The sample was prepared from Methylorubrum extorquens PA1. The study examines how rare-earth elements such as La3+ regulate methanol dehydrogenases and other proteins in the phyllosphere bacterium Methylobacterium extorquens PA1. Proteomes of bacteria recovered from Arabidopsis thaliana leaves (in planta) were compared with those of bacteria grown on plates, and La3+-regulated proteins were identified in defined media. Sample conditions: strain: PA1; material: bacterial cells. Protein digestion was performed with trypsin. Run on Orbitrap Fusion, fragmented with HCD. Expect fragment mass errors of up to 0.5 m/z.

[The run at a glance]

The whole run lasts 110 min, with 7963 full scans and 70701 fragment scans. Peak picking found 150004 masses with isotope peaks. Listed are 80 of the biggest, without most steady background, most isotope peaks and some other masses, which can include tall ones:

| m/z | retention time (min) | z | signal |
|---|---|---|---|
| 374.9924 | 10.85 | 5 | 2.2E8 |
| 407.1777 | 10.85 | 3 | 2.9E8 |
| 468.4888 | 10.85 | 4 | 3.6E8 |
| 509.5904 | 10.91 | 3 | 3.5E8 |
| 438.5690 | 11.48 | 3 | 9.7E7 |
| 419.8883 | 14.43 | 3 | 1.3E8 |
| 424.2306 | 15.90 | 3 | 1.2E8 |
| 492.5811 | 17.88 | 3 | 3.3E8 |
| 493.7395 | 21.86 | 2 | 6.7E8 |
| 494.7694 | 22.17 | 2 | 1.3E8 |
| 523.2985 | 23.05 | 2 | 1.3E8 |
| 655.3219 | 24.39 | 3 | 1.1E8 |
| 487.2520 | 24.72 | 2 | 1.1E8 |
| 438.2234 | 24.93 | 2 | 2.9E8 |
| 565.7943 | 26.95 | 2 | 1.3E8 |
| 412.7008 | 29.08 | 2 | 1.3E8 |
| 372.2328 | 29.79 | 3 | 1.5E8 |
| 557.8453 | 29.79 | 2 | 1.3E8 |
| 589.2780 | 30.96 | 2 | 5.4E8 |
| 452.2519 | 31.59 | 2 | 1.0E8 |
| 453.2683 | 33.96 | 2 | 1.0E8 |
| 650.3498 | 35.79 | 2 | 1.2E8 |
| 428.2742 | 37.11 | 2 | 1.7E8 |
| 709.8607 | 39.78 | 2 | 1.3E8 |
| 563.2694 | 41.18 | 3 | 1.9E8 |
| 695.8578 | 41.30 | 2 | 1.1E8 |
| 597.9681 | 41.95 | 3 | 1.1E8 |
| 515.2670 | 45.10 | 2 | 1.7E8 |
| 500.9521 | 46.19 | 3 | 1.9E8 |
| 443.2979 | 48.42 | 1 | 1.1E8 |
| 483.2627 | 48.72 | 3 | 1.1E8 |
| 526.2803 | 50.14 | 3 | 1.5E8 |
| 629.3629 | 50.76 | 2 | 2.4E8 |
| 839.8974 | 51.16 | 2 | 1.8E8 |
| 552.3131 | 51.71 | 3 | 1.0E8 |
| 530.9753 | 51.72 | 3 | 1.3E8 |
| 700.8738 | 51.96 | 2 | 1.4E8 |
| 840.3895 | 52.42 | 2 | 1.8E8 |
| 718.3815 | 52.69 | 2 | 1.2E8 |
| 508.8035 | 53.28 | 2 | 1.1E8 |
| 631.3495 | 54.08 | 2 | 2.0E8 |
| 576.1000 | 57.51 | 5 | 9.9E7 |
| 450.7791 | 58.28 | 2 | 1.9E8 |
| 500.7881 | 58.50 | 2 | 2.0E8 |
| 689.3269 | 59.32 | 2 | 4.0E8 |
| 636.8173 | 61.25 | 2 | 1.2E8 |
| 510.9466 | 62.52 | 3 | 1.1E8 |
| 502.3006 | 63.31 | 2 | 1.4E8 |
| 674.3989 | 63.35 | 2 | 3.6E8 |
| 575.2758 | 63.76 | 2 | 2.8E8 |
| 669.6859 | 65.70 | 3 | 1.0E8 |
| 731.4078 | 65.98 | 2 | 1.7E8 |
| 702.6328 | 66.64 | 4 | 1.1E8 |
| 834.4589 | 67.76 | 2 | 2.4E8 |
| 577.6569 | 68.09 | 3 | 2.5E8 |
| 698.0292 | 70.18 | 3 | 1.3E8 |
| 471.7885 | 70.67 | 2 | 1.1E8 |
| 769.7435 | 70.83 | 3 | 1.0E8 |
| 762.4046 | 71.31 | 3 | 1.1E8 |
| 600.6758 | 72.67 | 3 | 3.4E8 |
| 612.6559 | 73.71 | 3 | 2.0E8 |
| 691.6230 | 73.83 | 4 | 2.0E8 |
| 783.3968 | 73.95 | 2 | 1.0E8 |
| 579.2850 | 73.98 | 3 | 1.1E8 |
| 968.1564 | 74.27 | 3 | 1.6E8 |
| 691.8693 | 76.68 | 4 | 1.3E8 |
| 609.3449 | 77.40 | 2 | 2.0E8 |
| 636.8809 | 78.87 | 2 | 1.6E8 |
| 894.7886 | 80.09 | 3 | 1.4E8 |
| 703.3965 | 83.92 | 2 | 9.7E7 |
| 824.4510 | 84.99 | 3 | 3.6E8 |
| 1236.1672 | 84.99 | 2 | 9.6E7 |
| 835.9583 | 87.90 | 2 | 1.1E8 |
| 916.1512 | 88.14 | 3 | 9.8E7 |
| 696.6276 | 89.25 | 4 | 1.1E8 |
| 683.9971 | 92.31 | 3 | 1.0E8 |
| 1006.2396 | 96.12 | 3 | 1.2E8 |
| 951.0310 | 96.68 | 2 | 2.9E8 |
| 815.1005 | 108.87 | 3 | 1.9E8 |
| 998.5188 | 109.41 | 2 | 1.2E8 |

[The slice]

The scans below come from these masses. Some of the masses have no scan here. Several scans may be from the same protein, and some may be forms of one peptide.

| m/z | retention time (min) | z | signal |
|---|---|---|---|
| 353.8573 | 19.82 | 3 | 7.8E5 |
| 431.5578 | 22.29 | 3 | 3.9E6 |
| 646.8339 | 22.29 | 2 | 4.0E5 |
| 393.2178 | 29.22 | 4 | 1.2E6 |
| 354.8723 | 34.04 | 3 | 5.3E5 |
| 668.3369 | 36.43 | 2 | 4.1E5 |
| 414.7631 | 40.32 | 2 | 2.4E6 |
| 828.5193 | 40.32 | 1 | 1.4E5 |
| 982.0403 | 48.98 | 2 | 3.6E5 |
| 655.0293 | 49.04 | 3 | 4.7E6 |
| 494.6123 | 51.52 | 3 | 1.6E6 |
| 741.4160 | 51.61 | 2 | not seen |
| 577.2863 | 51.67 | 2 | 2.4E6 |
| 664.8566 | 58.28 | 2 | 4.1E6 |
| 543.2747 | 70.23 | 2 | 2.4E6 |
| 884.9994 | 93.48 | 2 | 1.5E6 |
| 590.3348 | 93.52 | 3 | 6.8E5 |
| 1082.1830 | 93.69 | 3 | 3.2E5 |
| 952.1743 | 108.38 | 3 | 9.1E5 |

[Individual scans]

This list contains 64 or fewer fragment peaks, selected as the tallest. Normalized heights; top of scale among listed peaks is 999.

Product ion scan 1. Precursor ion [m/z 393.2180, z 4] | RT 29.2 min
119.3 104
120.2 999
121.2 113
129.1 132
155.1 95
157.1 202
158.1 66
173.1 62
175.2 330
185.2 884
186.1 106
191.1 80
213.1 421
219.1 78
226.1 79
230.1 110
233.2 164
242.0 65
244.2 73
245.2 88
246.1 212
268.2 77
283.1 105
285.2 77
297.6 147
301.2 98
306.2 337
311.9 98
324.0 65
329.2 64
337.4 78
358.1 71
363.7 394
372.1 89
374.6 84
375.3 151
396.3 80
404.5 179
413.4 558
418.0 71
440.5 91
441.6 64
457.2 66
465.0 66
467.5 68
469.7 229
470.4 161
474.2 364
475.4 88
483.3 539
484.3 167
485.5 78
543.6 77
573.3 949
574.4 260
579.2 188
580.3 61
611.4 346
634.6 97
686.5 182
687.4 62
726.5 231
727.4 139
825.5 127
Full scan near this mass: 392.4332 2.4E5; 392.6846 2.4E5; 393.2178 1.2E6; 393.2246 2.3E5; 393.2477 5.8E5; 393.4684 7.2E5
Best candidate: IATQAFLVDKGNHR
Certainty: 0.99
Protein: Glutamine--fructose-6-phosphate aminotransferase [isomerizing] (glmS, B7KP50, Methylorubrum extorquens)
Peaks accounted for:
120.2: imm F
175.2: y1
185.2: b2
268.2: b3-H2O
306.2: y5^2+
363.7: y6^2+
396.3: b4-H2O
404.5: y7-H2O^2+
413.4: y7^2+
469.7: y8^2+
483.3: y4
484.3: y4 isotope
543.6: y9^2+
579.2: y10^2+
611.4: y5
726.5: y6
727.4: y6 isotope
825.5: y7

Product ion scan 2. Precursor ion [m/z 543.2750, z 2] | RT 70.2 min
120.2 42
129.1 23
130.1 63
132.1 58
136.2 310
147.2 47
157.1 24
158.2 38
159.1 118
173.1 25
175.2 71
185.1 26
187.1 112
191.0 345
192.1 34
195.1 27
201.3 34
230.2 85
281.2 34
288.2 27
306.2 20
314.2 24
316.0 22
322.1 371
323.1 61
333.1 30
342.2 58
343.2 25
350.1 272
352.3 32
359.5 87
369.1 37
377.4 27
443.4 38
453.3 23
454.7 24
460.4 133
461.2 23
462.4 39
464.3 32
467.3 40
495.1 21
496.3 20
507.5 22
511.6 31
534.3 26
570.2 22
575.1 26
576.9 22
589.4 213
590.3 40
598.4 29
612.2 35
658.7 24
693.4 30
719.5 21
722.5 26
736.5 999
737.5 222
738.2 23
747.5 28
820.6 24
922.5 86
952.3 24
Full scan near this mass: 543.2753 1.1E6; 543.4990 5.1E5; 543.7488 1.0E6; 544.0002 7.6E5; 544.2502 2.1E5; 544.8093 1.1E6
Best candidate: YWFETLAR
Certainty: 0.99
Protein: Glutamine--fructose-6-phosphate aminotransferase [isomerizing] (glmS, B7KP50, Methylorubrum extorquens)
Peaks accounted for:
120.2: imm F
157.1: y1-H2O
158.2: y1-NH3
159.1: imm W
175.2: y1
322.1: a2
350.1: b2
443.4: y4-NH3
460.4: y4
461.2: y4 isotope
589.4: y5
590.3: y5 isotope
719.5: y6-NH3
736.5: y6
737.5: y6 isotope
922.5: y7

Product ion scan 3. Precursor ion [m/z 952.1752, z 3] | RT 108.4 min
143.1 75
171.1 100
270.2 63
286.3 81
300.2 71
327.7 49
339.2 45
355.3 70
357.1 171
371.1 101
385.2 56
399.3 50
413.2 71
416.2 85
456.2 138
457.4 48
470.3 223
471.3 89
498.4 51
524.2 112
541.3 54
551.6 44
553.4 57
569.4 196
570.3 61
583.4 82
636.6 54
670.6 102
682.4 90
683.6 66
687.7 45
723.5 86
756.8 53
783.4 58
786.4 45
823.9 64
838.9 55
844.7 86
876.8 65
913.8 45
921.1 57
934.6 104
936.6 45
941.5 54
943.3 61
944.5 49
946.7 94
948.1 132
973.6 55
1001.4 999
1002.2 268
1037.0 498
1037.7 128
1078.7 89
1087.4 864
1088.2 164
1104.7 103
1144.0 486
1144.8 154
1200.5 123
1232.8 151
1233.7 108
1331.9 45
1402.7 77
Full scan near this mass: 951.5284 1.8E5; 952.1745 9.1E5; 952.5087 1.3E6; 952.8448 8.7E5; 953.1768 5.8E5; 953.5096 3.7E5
Best candidate: AVVDALITAPGLMAEAVKMEAEVEGLAR
Certainty: 0.99
Protein: Glutamine--fructose-6-phosphate aminotransferase [isomerizing] (glmS, B7KP50, Methylorubrum extorquens)
Peaks accounted for:
143.1: a2
171.1: b2
270.2: b3
385.2: b4
399.3: y4-NH3
416.2: y4
456.2: b5
457.4: b5 isotope
569.4: b6
570.3: b6 isotope
682.4: b7
783.4: b8
844.7: y8
941.5: b19^2+
946.7: prec-H2O^3+
973.6: y9
1001.4: y19^2+
1037.0: y20^2+
1087.4: y21^2+
1104.7: y10
1144.0: y22^2+
1200.5: y23^2+
1232.8: y11
1233.7: y11 isotope
1402.7: y13

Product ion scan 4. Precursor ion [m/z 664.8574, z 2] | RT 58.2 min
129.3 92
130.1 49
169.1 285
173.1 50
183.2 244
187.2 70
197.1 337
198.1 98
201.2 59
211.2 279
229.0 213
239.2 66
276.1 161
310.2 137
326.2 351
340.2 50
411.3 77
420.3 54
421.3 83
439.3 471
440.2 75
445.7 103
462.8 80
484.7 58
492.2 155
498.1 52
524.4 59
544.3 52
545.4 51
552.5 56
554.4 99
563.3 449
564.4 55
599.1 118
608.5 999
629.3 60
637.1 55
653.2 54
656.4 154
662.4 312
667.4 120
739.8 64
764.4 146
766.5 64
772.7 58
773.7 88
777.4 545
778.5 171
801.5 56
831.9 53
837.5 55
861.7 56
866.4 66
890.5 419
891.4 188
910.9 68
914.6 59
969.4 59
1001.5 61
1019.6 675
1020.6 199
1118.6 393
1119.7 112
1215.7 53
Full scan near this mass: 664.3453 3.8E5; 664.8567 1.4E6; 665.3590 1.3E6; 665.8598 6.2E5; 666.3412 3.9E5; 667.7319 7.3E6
Best candidate: LPVEIDVASETR
Certainty: 0.99
Protein: Glutamine--fructose-6-phosphate aminotransferase [isomerizing] (glmS, B7KP50, Methylorubrum extorquens)
Peaks accounted for:
183.2: a2
211.2: b2
276.1: y2
310.2: b3
411.3: a4
421.3: b4-H2O
439.3: b4
440.2: b4 isotope
445.7: y8^2+
492.2: y4
524.4: a5
552.5: b5
563.3: y5
564.4: y5 isotope
608.5: y11^2+
662.4: y6
667.4: b6
766.5: b7
777.4: y7
778.5: y7 isotope
837.5: b8
890.5: y8
891.4: y8 isotope
1001.5: y9-H2O
1019.6: y9
1020.6: y9 isotope
1118.6: y10
1119.7: y10 isotope
1215.7: y11

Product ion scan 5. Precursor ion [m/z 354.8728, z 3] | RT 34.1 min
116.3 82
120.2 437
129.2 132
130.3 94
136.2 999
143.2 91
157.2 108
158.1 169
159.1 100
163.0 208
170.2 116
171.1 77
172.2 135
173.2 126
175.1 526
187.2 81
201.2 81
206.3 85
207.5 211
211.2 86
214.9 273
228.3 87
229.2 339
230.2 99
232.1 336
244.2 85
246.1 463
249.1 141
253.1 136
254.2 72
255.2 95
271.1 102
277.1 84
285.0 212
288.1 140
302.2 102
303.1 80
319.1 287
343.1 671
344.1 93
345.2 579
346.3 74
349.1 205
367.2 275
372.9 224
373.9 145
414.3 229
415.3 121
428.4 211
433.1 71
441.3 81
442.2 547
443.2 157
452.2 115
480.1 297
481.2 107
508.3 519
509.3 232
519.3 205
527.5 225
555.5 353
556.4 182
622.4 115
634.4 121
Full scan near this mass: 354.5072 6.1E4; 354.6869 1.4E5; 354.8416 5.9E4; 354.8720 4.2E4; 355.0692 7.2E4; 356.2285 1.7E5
Best candidate: ARDVLYLGR
Certainty: 0.98
Protein: Glutamine--fructose-6-phosphate aminotransferase [isomerizing] (glmS, B7KP50, Methylorubrum extorquens)
Peaks accounted for:
136.2: imm Y
172.2: b3^2+
175.1: y1
232.1: y2
343.1: b3
345.2: y3
349.1: prec-H2O^3+
442.2: b4
443.2: b4 isotope
508.3: y4
509.3: y4 isotope
555.5: b5

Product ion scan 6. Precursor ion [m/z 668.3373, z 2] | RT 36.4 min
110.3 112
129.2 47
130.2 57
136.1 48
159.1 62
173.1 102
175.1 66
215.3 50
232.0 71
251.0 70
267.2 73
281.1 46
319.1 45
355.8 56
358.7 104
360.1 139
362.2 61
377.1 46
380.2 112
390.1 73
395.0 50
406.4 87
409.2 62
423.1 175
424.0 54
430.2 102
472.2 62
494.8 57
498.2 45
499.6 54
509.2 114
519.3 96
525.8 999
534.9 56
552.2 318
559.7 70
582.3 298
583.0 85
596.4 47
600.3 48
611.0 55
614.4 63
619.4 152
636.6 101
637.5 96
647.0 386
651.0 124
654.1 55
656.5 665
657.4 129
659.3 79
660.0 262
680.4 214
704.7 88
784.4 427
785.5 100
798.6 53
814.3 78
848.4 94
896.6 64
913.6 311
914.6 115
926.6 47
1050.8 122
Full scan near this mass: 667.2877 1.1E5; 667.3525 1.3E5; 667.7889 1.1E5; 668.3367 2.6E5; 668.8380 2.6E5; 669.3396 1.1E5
Best candidate: [+43.0058]-EIHEQPEVVGR
Certainty: 0.85
Protein: Glutamine--fructose-6-phosphate aminotransferase [isomerizing] (glmS, B7KP50, Methylorubrum extorquens)
Peaks accounted for:
110.3: imm H
173.1: b1
175.1: y1
232.0: y2
423.1: b3
424.0: b3 isotope
430.2: y4
525.8: y9^2+
552.2: b4
582.3: y10^2+
656.5: y6
657.4: y6 isotope
680.4: b5
784.4: y7
785.5: y7 isotope
913.6: y8
914.6: y8 isotope
1050.8: y9

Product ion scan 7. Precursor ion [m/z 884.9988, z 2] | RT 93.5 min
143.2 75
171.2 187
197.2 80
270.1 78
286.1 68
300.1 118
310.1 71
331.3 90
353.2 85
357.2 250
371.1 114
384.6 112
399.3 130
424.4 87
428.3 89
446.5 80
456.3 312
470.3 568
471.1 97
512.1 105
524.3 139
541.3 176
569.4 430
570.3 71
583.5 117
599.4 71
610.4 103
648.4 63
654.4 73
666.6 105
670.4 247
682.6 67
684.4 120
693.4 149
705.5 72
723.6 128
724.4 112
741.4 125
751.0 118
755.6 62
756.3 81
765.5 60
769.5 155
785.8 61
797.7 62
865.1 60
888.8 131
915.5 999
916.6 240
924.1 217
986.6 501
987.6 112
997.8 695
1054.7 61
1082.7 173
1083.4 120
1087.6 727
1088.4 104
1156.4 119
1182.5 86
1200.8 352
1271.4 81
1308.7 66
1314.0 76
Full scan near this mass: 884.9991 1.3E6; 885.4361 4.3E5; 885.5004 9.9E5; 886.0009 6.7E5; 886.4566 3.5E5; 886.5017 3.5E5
Compared with scan 3, the neutral mass is about 1085.52 Da lighter. Recurring here: scan 3's b2, b3, b5, b6 and b7.
Best candidate: AVVDALITAPGLMAEAVK
Certainty: 0.99
Protein: Glutamine--fructose-6-phosphate aminotransferase [isomerizing] (glmS, B7KP50, Methylorubrum extorquens)
Peaks accounted for:
143.2: a2
171.2: b2
270.1: b3
428.3: a5 or y4-H2O
456.3: b5
541.3: a6
569.4: b6
570.3: b6 isotope
648.4: y6
654.4: a7
682.6: b7
741.4: y15-H2O^2+
755.6: a8
765.5: b8-H2O
915.5: y9
916.6: y9 isotope
986.6: y10
987.6: y10 isotope
1087.6: y11
1200.8: y12

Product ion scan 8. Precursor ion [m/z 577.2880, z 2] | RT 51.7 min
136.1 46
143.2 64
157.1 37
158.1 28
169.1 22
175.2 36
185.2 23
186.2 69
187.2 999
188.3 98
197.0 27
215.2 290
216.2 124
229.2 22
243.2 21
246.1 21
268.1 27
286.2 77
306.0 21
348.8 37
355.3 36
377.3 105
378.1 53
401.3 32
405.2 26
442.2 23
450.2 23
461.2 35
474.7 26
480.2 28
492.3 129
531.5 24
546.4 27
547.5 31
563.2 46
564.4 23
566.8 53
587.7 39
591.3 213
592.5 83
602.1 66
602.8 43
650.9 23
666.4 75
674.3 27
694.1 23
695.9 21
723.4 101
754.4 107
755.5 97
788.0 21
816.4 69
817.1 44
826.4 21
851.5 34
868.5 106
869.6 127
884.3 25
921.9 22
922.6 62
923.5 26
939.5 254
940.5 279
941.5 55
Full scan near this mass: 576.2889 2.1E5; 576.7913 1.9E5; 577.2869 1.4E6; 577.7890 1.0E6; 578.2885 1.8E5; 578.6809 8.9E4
Best candidate: TLANYVDMAR
Certainty: 0.99
Protein: Glutamine--fructose-6-phosphate aminotransferase [isomerizing] (glmS, B7KP50, Methylorubrum extorquens)
Peaks accounted for:
136.1: imm Y
175.2: y1
187.2: a2
215.2: b2
229.2: y2-NH3
268.1: b3-H2O
286.2: b3
377.3: y3
492.3: y4
546.4: b5-NH3
591.3: y5
592.5: y5 isotope
754.4: y6
851.5: y7-NH3
868.5: y7
939.5: y8

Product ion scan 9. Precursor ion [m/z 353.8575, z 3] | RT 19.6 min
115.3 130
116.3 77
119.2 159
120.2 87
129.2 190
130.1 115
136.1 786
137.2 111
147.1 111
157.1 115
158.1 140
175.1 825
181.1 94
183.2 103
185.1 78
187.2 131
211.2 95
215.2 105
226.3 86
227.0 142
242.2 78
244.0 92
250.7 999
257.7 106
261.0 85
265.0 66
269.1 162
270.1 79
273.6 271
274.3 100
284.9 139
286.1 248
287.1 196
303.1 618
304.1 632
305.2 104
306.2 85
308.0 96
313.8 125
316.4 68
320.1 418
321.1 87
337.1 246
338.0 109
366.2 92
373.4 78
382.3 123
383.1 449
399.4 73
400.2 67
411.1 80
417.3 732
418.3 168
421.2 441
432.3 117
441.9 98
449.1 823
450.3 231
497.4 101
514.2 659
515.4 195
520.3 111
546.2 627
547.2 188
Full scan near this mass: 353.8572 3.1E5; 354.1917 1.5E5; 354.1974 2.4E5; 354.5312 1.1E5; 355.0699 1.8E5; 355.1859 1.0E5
Best candidate: YREPPLER
Certainty: 0.99
Protein: Glutamine--fructose-6-phosphate aminotransferase [isomerizing] (glmS, B7KP50, Methylorubrum extorquens)
Peaks accounted for:
136.1: imm Y
157.1: y1-H2O
158.1: y1-NH3
175.1: y1
257.7: y4^2+
303.1: b2-NH3
304.1: y2
320.1: b2
417.3: y3
418.3: y3 isotope
421.2: a3
449.1: b3 or y7^2+
514.2: y4
515.4: y4 isotope
546.2: b4
547.2: b4 isotope

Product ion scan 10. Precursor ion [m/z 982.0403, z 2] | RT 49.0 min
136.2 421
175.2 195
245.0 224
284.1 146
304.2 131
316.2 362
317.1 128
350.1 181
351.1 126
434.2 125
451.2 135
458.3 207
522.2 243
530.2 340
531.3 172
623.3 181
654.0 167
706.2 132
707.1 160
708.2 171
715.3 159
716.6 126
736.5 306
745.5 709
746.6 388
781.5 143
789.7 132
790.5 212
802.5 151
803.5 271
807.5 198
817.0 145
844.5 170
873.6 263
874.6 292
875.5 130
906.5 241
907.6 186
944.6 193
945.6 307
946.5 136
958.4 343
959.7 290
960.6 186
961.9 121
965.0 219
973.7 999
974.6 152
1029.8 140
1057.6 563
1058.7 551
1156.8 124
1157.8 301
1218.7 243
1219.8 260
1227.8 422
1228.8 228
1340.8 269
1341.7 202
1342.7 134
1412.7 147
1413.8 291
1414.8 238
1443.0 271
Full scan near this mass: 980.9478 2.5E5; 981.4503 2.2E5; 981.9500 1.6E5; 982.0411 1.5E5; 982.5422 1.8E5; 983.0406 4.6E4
Best candidate: AQGQHTLAVVNVPTSTIAR
Certainty: 0.99
Protein: Glutamine--fructose-6-phosphate aminotransferase [isomerizing] (glmS, B7KP50, Methylorubrum extorquens)
Peaks accounted for:
175.2: y1
522.2: b5
623.3: b6
736.5: b7
745.5: y7
746.6: y7 isotope
807.5: b8
844.5: y8
906.5: b9
958.4: y9
1057.6: y10
1156.8: y11
1218.7: b12
1227.8: y12
1228.8: y12 isotope
1340.8: y13
1341.7: y13 isotope

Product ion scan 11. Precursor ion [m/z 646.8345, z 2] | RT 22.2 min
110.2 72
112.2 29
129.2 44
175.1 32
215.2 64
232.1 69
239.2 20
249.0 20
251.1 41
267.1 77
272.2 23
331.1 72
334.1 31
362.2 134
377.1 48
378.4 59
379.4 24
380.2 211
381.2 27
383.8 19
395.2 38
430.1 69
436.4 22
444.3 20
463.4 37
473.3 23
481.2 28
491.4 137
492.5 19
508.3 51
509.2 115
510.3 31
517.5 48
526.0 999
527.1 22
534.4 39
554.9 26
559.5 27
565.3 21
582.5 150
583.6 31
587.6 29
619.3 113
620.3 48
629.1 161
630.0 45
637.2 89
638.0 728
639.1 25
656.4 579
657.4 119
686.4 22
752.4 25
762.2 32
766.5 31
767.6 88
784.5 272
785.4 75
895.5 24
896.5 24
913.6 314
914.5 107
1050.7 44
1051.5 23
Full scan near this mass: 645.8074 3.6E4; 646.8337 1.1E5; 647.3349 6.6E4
Relative to scan 6, the neutral mass is about 43.01 Da lighter. Shared peaks include that scan's y2, y4, y6, y7, y8, y9, y9^2+ and y10^2+. Shifted by that mass: scan 6's b3 to 380.2, b4 to 509.2, b5 to 637.2.
Best candidate: EIHEQPEVVGR
Certainty: 0.99
Protein: Glutamine--fructose-6-phosphate aminotransferase [isomerizing] (glmS, B7KP50, Methylorubrum extorquens)
Peaks accounted for:
110.2: imm H
175.1: y1
232.1: y2
331.1: y3
362.2: b3-H2O
380.2: b3
381.2: b3 isotope
430.1: y4
481.2: a4
491.4: b4-H2O
492.5: b4-H2O isotope
509.2: b4
510.3: b4 isotope
526.0: y9^2+
582.5: y10^2+
619.3: b5-H2O
637.2: b5
638.0: prec-H2O^2+
656.4: y6
657.4: y6 isotope
766.5: y7-H2O
784.5: y7
785.4: y7 isotope
895.5: y8-H2O
896.5: y8-NH3
913.6: y8
914.5: y8 isotope
1050.7: y9
1051.5: y9 isotope

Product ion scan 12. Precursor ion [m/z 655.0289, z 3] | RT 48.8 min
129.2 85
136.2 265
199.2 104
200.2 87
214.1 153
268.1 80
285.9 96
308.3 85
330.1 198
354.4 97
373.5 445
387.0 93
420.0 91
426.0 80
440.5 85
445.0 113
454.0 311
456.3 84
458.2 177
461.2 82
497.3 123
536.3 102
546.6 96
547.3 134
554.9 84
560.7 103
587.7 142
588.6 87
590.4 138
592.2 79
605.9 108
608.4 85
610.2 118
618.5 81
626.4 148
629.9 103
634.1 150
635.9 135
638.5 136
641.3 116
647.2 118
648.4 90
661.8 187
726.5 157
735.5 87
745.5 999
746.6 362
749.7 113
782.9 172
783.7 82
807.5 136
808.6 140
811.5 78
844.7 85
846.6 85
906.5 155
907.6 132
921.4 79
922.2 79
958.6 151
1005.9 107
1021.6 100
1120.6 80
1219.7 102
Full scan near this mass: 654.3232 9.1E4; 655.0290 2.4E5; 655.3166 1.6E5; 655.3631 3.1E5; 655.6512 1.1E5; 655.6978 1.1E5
Same neutral mass as scan 10, at another charge and at about the same time. Recurring here: that scan's b8, b9, y7, y8 and y9.
Best candidate: AQGQHTLAVVNVPTSTIAR
Certainty: 0.90
Protein: Glutamine--fructose-6-phosphate aminotransferase [isomerizing] (glmS, B7KP50, Methylorubrum extorquens)
Peaks accounted for:
373.5: y7^2+
445.0: b9-H2O^2+
454.0: b9^2+
547.3: y5
560.7: b11^2+
610.2: b12^2+
648.4: y6
745.5: y7
746.6: y7 isotope
807.5: b8
844.7: y8
906.5: b9
958.6: y9

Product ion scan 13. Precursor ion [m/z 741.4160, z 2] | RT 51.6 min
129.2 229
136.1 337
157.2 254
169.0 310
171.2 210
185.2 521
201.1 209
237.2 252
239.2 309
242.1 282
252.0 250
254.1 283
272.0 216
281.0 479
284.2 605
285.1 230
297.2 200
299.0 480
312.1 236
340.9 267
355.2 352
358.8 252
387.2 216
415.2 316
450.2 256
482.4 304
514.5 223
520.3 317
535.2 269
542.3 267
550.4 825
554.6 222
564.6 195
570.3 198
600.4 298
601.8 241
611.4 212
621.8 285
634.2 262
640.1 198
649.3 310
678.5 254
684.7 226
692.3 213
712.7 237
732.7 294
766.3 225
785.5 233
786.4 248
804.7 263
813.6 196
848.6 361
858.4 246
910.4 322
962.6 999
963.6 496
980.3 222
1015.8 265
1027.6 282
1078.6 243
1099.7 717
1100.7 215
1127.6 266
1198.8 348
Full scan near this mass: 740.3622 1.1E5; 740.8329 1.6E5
Best candidate: LAVVHNGIIENFR
Certainty: 0.99
Protein: Glutamine--fructose-6-phosphate aminotransferase [isomerizing] (glmS, B7KP50, Methylorubrum extorquens)
Peaks accounted for:
157.2: y1-H2O or a2
185.2: b2
284.2: b3
520.3: b5
550.4: y9^2+
649.3: y11^2+
678.5: y5
732.7: prec-H2O^2+
848.6: y7
962.6: y8
963.6: y8 isotope
1099.7: y9
1100.7: y9 isotope
1198.8: y10

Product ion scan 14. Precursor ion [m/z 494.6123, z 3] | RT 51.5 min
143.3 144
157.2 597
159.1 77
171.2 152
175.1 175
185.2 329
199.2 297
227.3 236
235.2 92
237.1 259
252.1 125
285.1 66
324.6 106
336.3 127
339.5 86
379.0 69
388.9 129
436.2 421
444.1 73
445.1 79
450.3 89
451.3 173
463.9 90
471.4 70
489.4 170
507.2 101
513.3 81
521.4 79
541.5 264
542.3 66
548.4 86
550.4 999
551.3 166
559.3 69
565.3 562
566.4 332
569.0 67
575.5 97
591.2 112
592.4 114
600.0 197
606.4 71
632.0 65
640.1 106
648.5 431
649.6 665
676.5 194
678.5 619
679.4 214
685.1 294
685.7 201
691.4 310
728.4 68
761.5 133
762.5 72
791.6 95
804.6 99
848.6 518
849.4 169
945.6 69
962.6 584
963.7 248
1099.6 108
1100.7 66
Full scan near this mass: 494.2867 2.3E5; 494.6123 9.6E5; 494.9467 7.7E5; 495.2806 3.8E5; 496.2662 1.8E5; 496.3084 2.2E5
Same neutral mass as scan 13, in a different charge state and at about the same time. Shared peaks include scan 13's b2, y5, y7, y8, y9, y9^2+ and y11^2+.
Best candidate: LAVVHNGIIENFR
Certainty: 0.99
Protein: Glutamine--fructose-6-phosphate aminotransferase [isomerizing] (glmS, B7KP50, Methylorubrum extorquens)
Peaks accounted for:
157.2: a2 or y1-H2O
175.1: y1
185.2: b2
436.2: y3
450.3: b9-H2O^2+
541.5: y9-H2O^2+
550.4: y9^2+
565.3: y4
600.0: y10^2+
649.6: y11^2+
678.5: y5
679.4: y5 isotope
685.1: y12^2+
691.4: b7
791.6: y6
804.6: b8
848.6: y7
849.4: y7 isotope
945.6: y8-NH3
962.6: y8
963.7: y8 isotope
1099.6: y9
1100.7: y9 isotope

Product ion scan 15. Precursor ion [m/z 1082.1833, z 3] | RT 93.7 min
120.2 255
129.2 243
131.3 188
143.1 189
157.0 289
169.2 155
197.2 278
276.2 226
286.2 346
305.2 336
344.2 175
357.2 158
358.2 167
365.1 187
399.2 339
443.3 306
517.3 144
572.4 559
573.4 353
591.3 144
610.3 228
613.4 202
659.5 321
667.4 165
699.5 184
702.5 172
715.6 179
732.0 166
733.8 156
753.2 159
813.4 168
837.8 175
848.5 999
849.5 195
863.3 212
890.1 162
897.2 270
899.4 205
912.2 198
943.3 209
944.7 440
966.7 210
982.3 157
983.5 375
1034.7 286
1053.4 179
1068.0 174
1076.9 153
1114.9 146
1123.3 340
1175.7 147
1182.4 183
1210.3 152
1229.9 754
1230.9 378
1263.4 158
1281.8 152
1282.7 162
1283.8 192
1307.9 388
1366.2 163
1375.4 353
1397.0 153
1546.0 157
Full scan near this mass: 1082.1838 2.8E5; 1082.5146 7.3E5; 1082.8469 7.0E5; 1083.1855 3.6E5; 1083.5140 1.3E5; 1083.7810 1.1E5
Best candidate: GVEIVDLTRPDEC[+57.0215]C[+57.0215]GFGGTFSVFEPAVSAK
Certainty: 0.90
Protein: Fe-S oxidoreductase (BK022_27145, A0A1S1NNU6, Methylorubrum extorquens)
Peaks accounted for:
120.2: imm F
129.2: a2 or y1-H2O
157.0: b2
286.2: b3
305.2: y3
399.2: b4
572.4: y6
591.3: y11^2+
613.4: b6
848.5: y8
849.5: y8 isotope
944.7: b17-H2O^2+
982.3: b18^2+
983.5: b9
1034.7: y10
1282.7: y12

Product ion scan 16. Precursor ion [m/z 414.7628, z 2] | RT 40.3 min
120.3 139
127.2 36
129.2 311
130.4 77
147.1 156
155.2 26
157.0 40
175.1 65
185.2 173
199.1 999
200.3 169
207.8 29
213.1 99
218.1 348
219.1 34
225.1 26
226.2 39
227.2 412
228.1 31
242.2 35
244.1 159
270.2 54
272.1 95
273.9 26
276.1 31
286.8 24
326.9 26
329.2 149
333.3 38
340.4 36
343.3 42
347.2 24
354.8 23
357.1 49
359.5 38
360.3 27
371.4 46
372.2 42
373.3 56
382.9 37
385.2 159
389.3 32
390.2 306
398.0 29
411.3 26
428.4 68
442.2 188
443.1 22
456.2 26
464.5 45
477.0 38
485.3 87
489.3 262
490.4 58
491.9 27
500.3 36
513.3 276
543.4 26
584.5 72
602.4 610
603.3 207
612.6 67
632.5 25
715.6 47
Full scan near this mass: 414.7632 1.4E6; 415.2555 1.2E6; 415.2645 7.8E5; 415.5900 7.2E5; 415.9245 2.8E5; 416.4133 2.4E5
Best candidate: IILVGDAK
Certainty: 0.99
Protein: Glutamine--fructose-6-phosphate aminotransferase [isomerizing] (glmS, B7KP50, Methylorubrum extorquens)
Peaks accounted for:
129.2: y1-H2O
147.1: y1
199.1: a2
218.1: y2
227.2: b2
333.3: y3
340.4: b3
390.2: y4
411.3: a4
489.3: y5
490.4: y5 isotope
602.4: y6
603.3: y6 isotope

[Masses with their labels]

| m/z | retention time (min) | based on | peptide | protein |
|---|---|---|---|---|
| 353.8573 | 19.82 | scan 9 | YREPPLER | glmS |
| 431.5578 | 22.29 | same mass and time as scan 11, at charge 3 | EIHEQPEVVGR | glmS |
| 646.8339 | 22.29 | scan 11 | EIHEQPEVVGR | glmS |
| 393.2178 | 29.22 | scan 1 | IATQAFLVDKGNHR | glmS |
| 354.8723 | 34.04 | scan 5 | ARDVLYLGR | glmS |
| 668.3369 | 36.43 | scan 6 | [+43.0058]-EIHEQPEVVGR | glmS |
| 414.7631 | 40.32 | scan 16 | IILVGDAK | glmS |
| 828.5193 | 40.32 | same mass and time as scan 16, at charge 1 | IILVGDAK | glmS |
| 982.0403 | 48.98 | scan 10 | AQGQHTLAVVNVPTSTIAR | glmS |
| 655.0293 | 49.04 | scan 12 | AQGQHTLAVVNVPTSTIAR | glmS |
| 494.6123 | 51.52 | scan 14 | LAVVHNGIIENFR | glmS |
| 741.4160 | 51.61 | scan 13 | LAVVHNGIIENFR | glmS |
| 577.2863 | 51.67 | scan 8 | TLANYVDMAR | glmS |
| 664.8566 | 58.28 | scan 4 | LPVEIDVASETR | glmS |
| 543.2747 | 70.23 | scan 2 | YWFETLAR | glmS |
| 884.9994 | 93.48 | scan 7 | AVVDALITAPGLMAEAVK | glmS |
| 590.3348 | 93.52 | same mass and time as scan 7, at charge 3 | AVVDALITAPGLMAEAVK | glmS |
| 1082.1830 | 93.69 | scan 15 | GVEIVDLTRPDEC[+57.0215]C[+57.0215]GFGGTFSVFEPAVSAK | Fe-S oxidoreductase (A0A1S1NNU6) |
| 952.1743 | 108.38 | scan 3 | AVVDALITAPGLMAEAVKMEAEVEGLAR | glmS |

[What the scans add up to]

- Scans 1, 2, 3, 4, 5, 6, 7, 8, 9, 10, 11, 12, 13, 14 and 16: 12 peptides of Glutamine--fructose-6-phosphate aminotransferase [isomerizing] (glmS, B7KP50, Methylorubrum extorquens). These scans cover residues 93-105, 236-249, 255-275, 311-338, 363-381, 431-458, 463-471 and 542-549 of its 608 residues.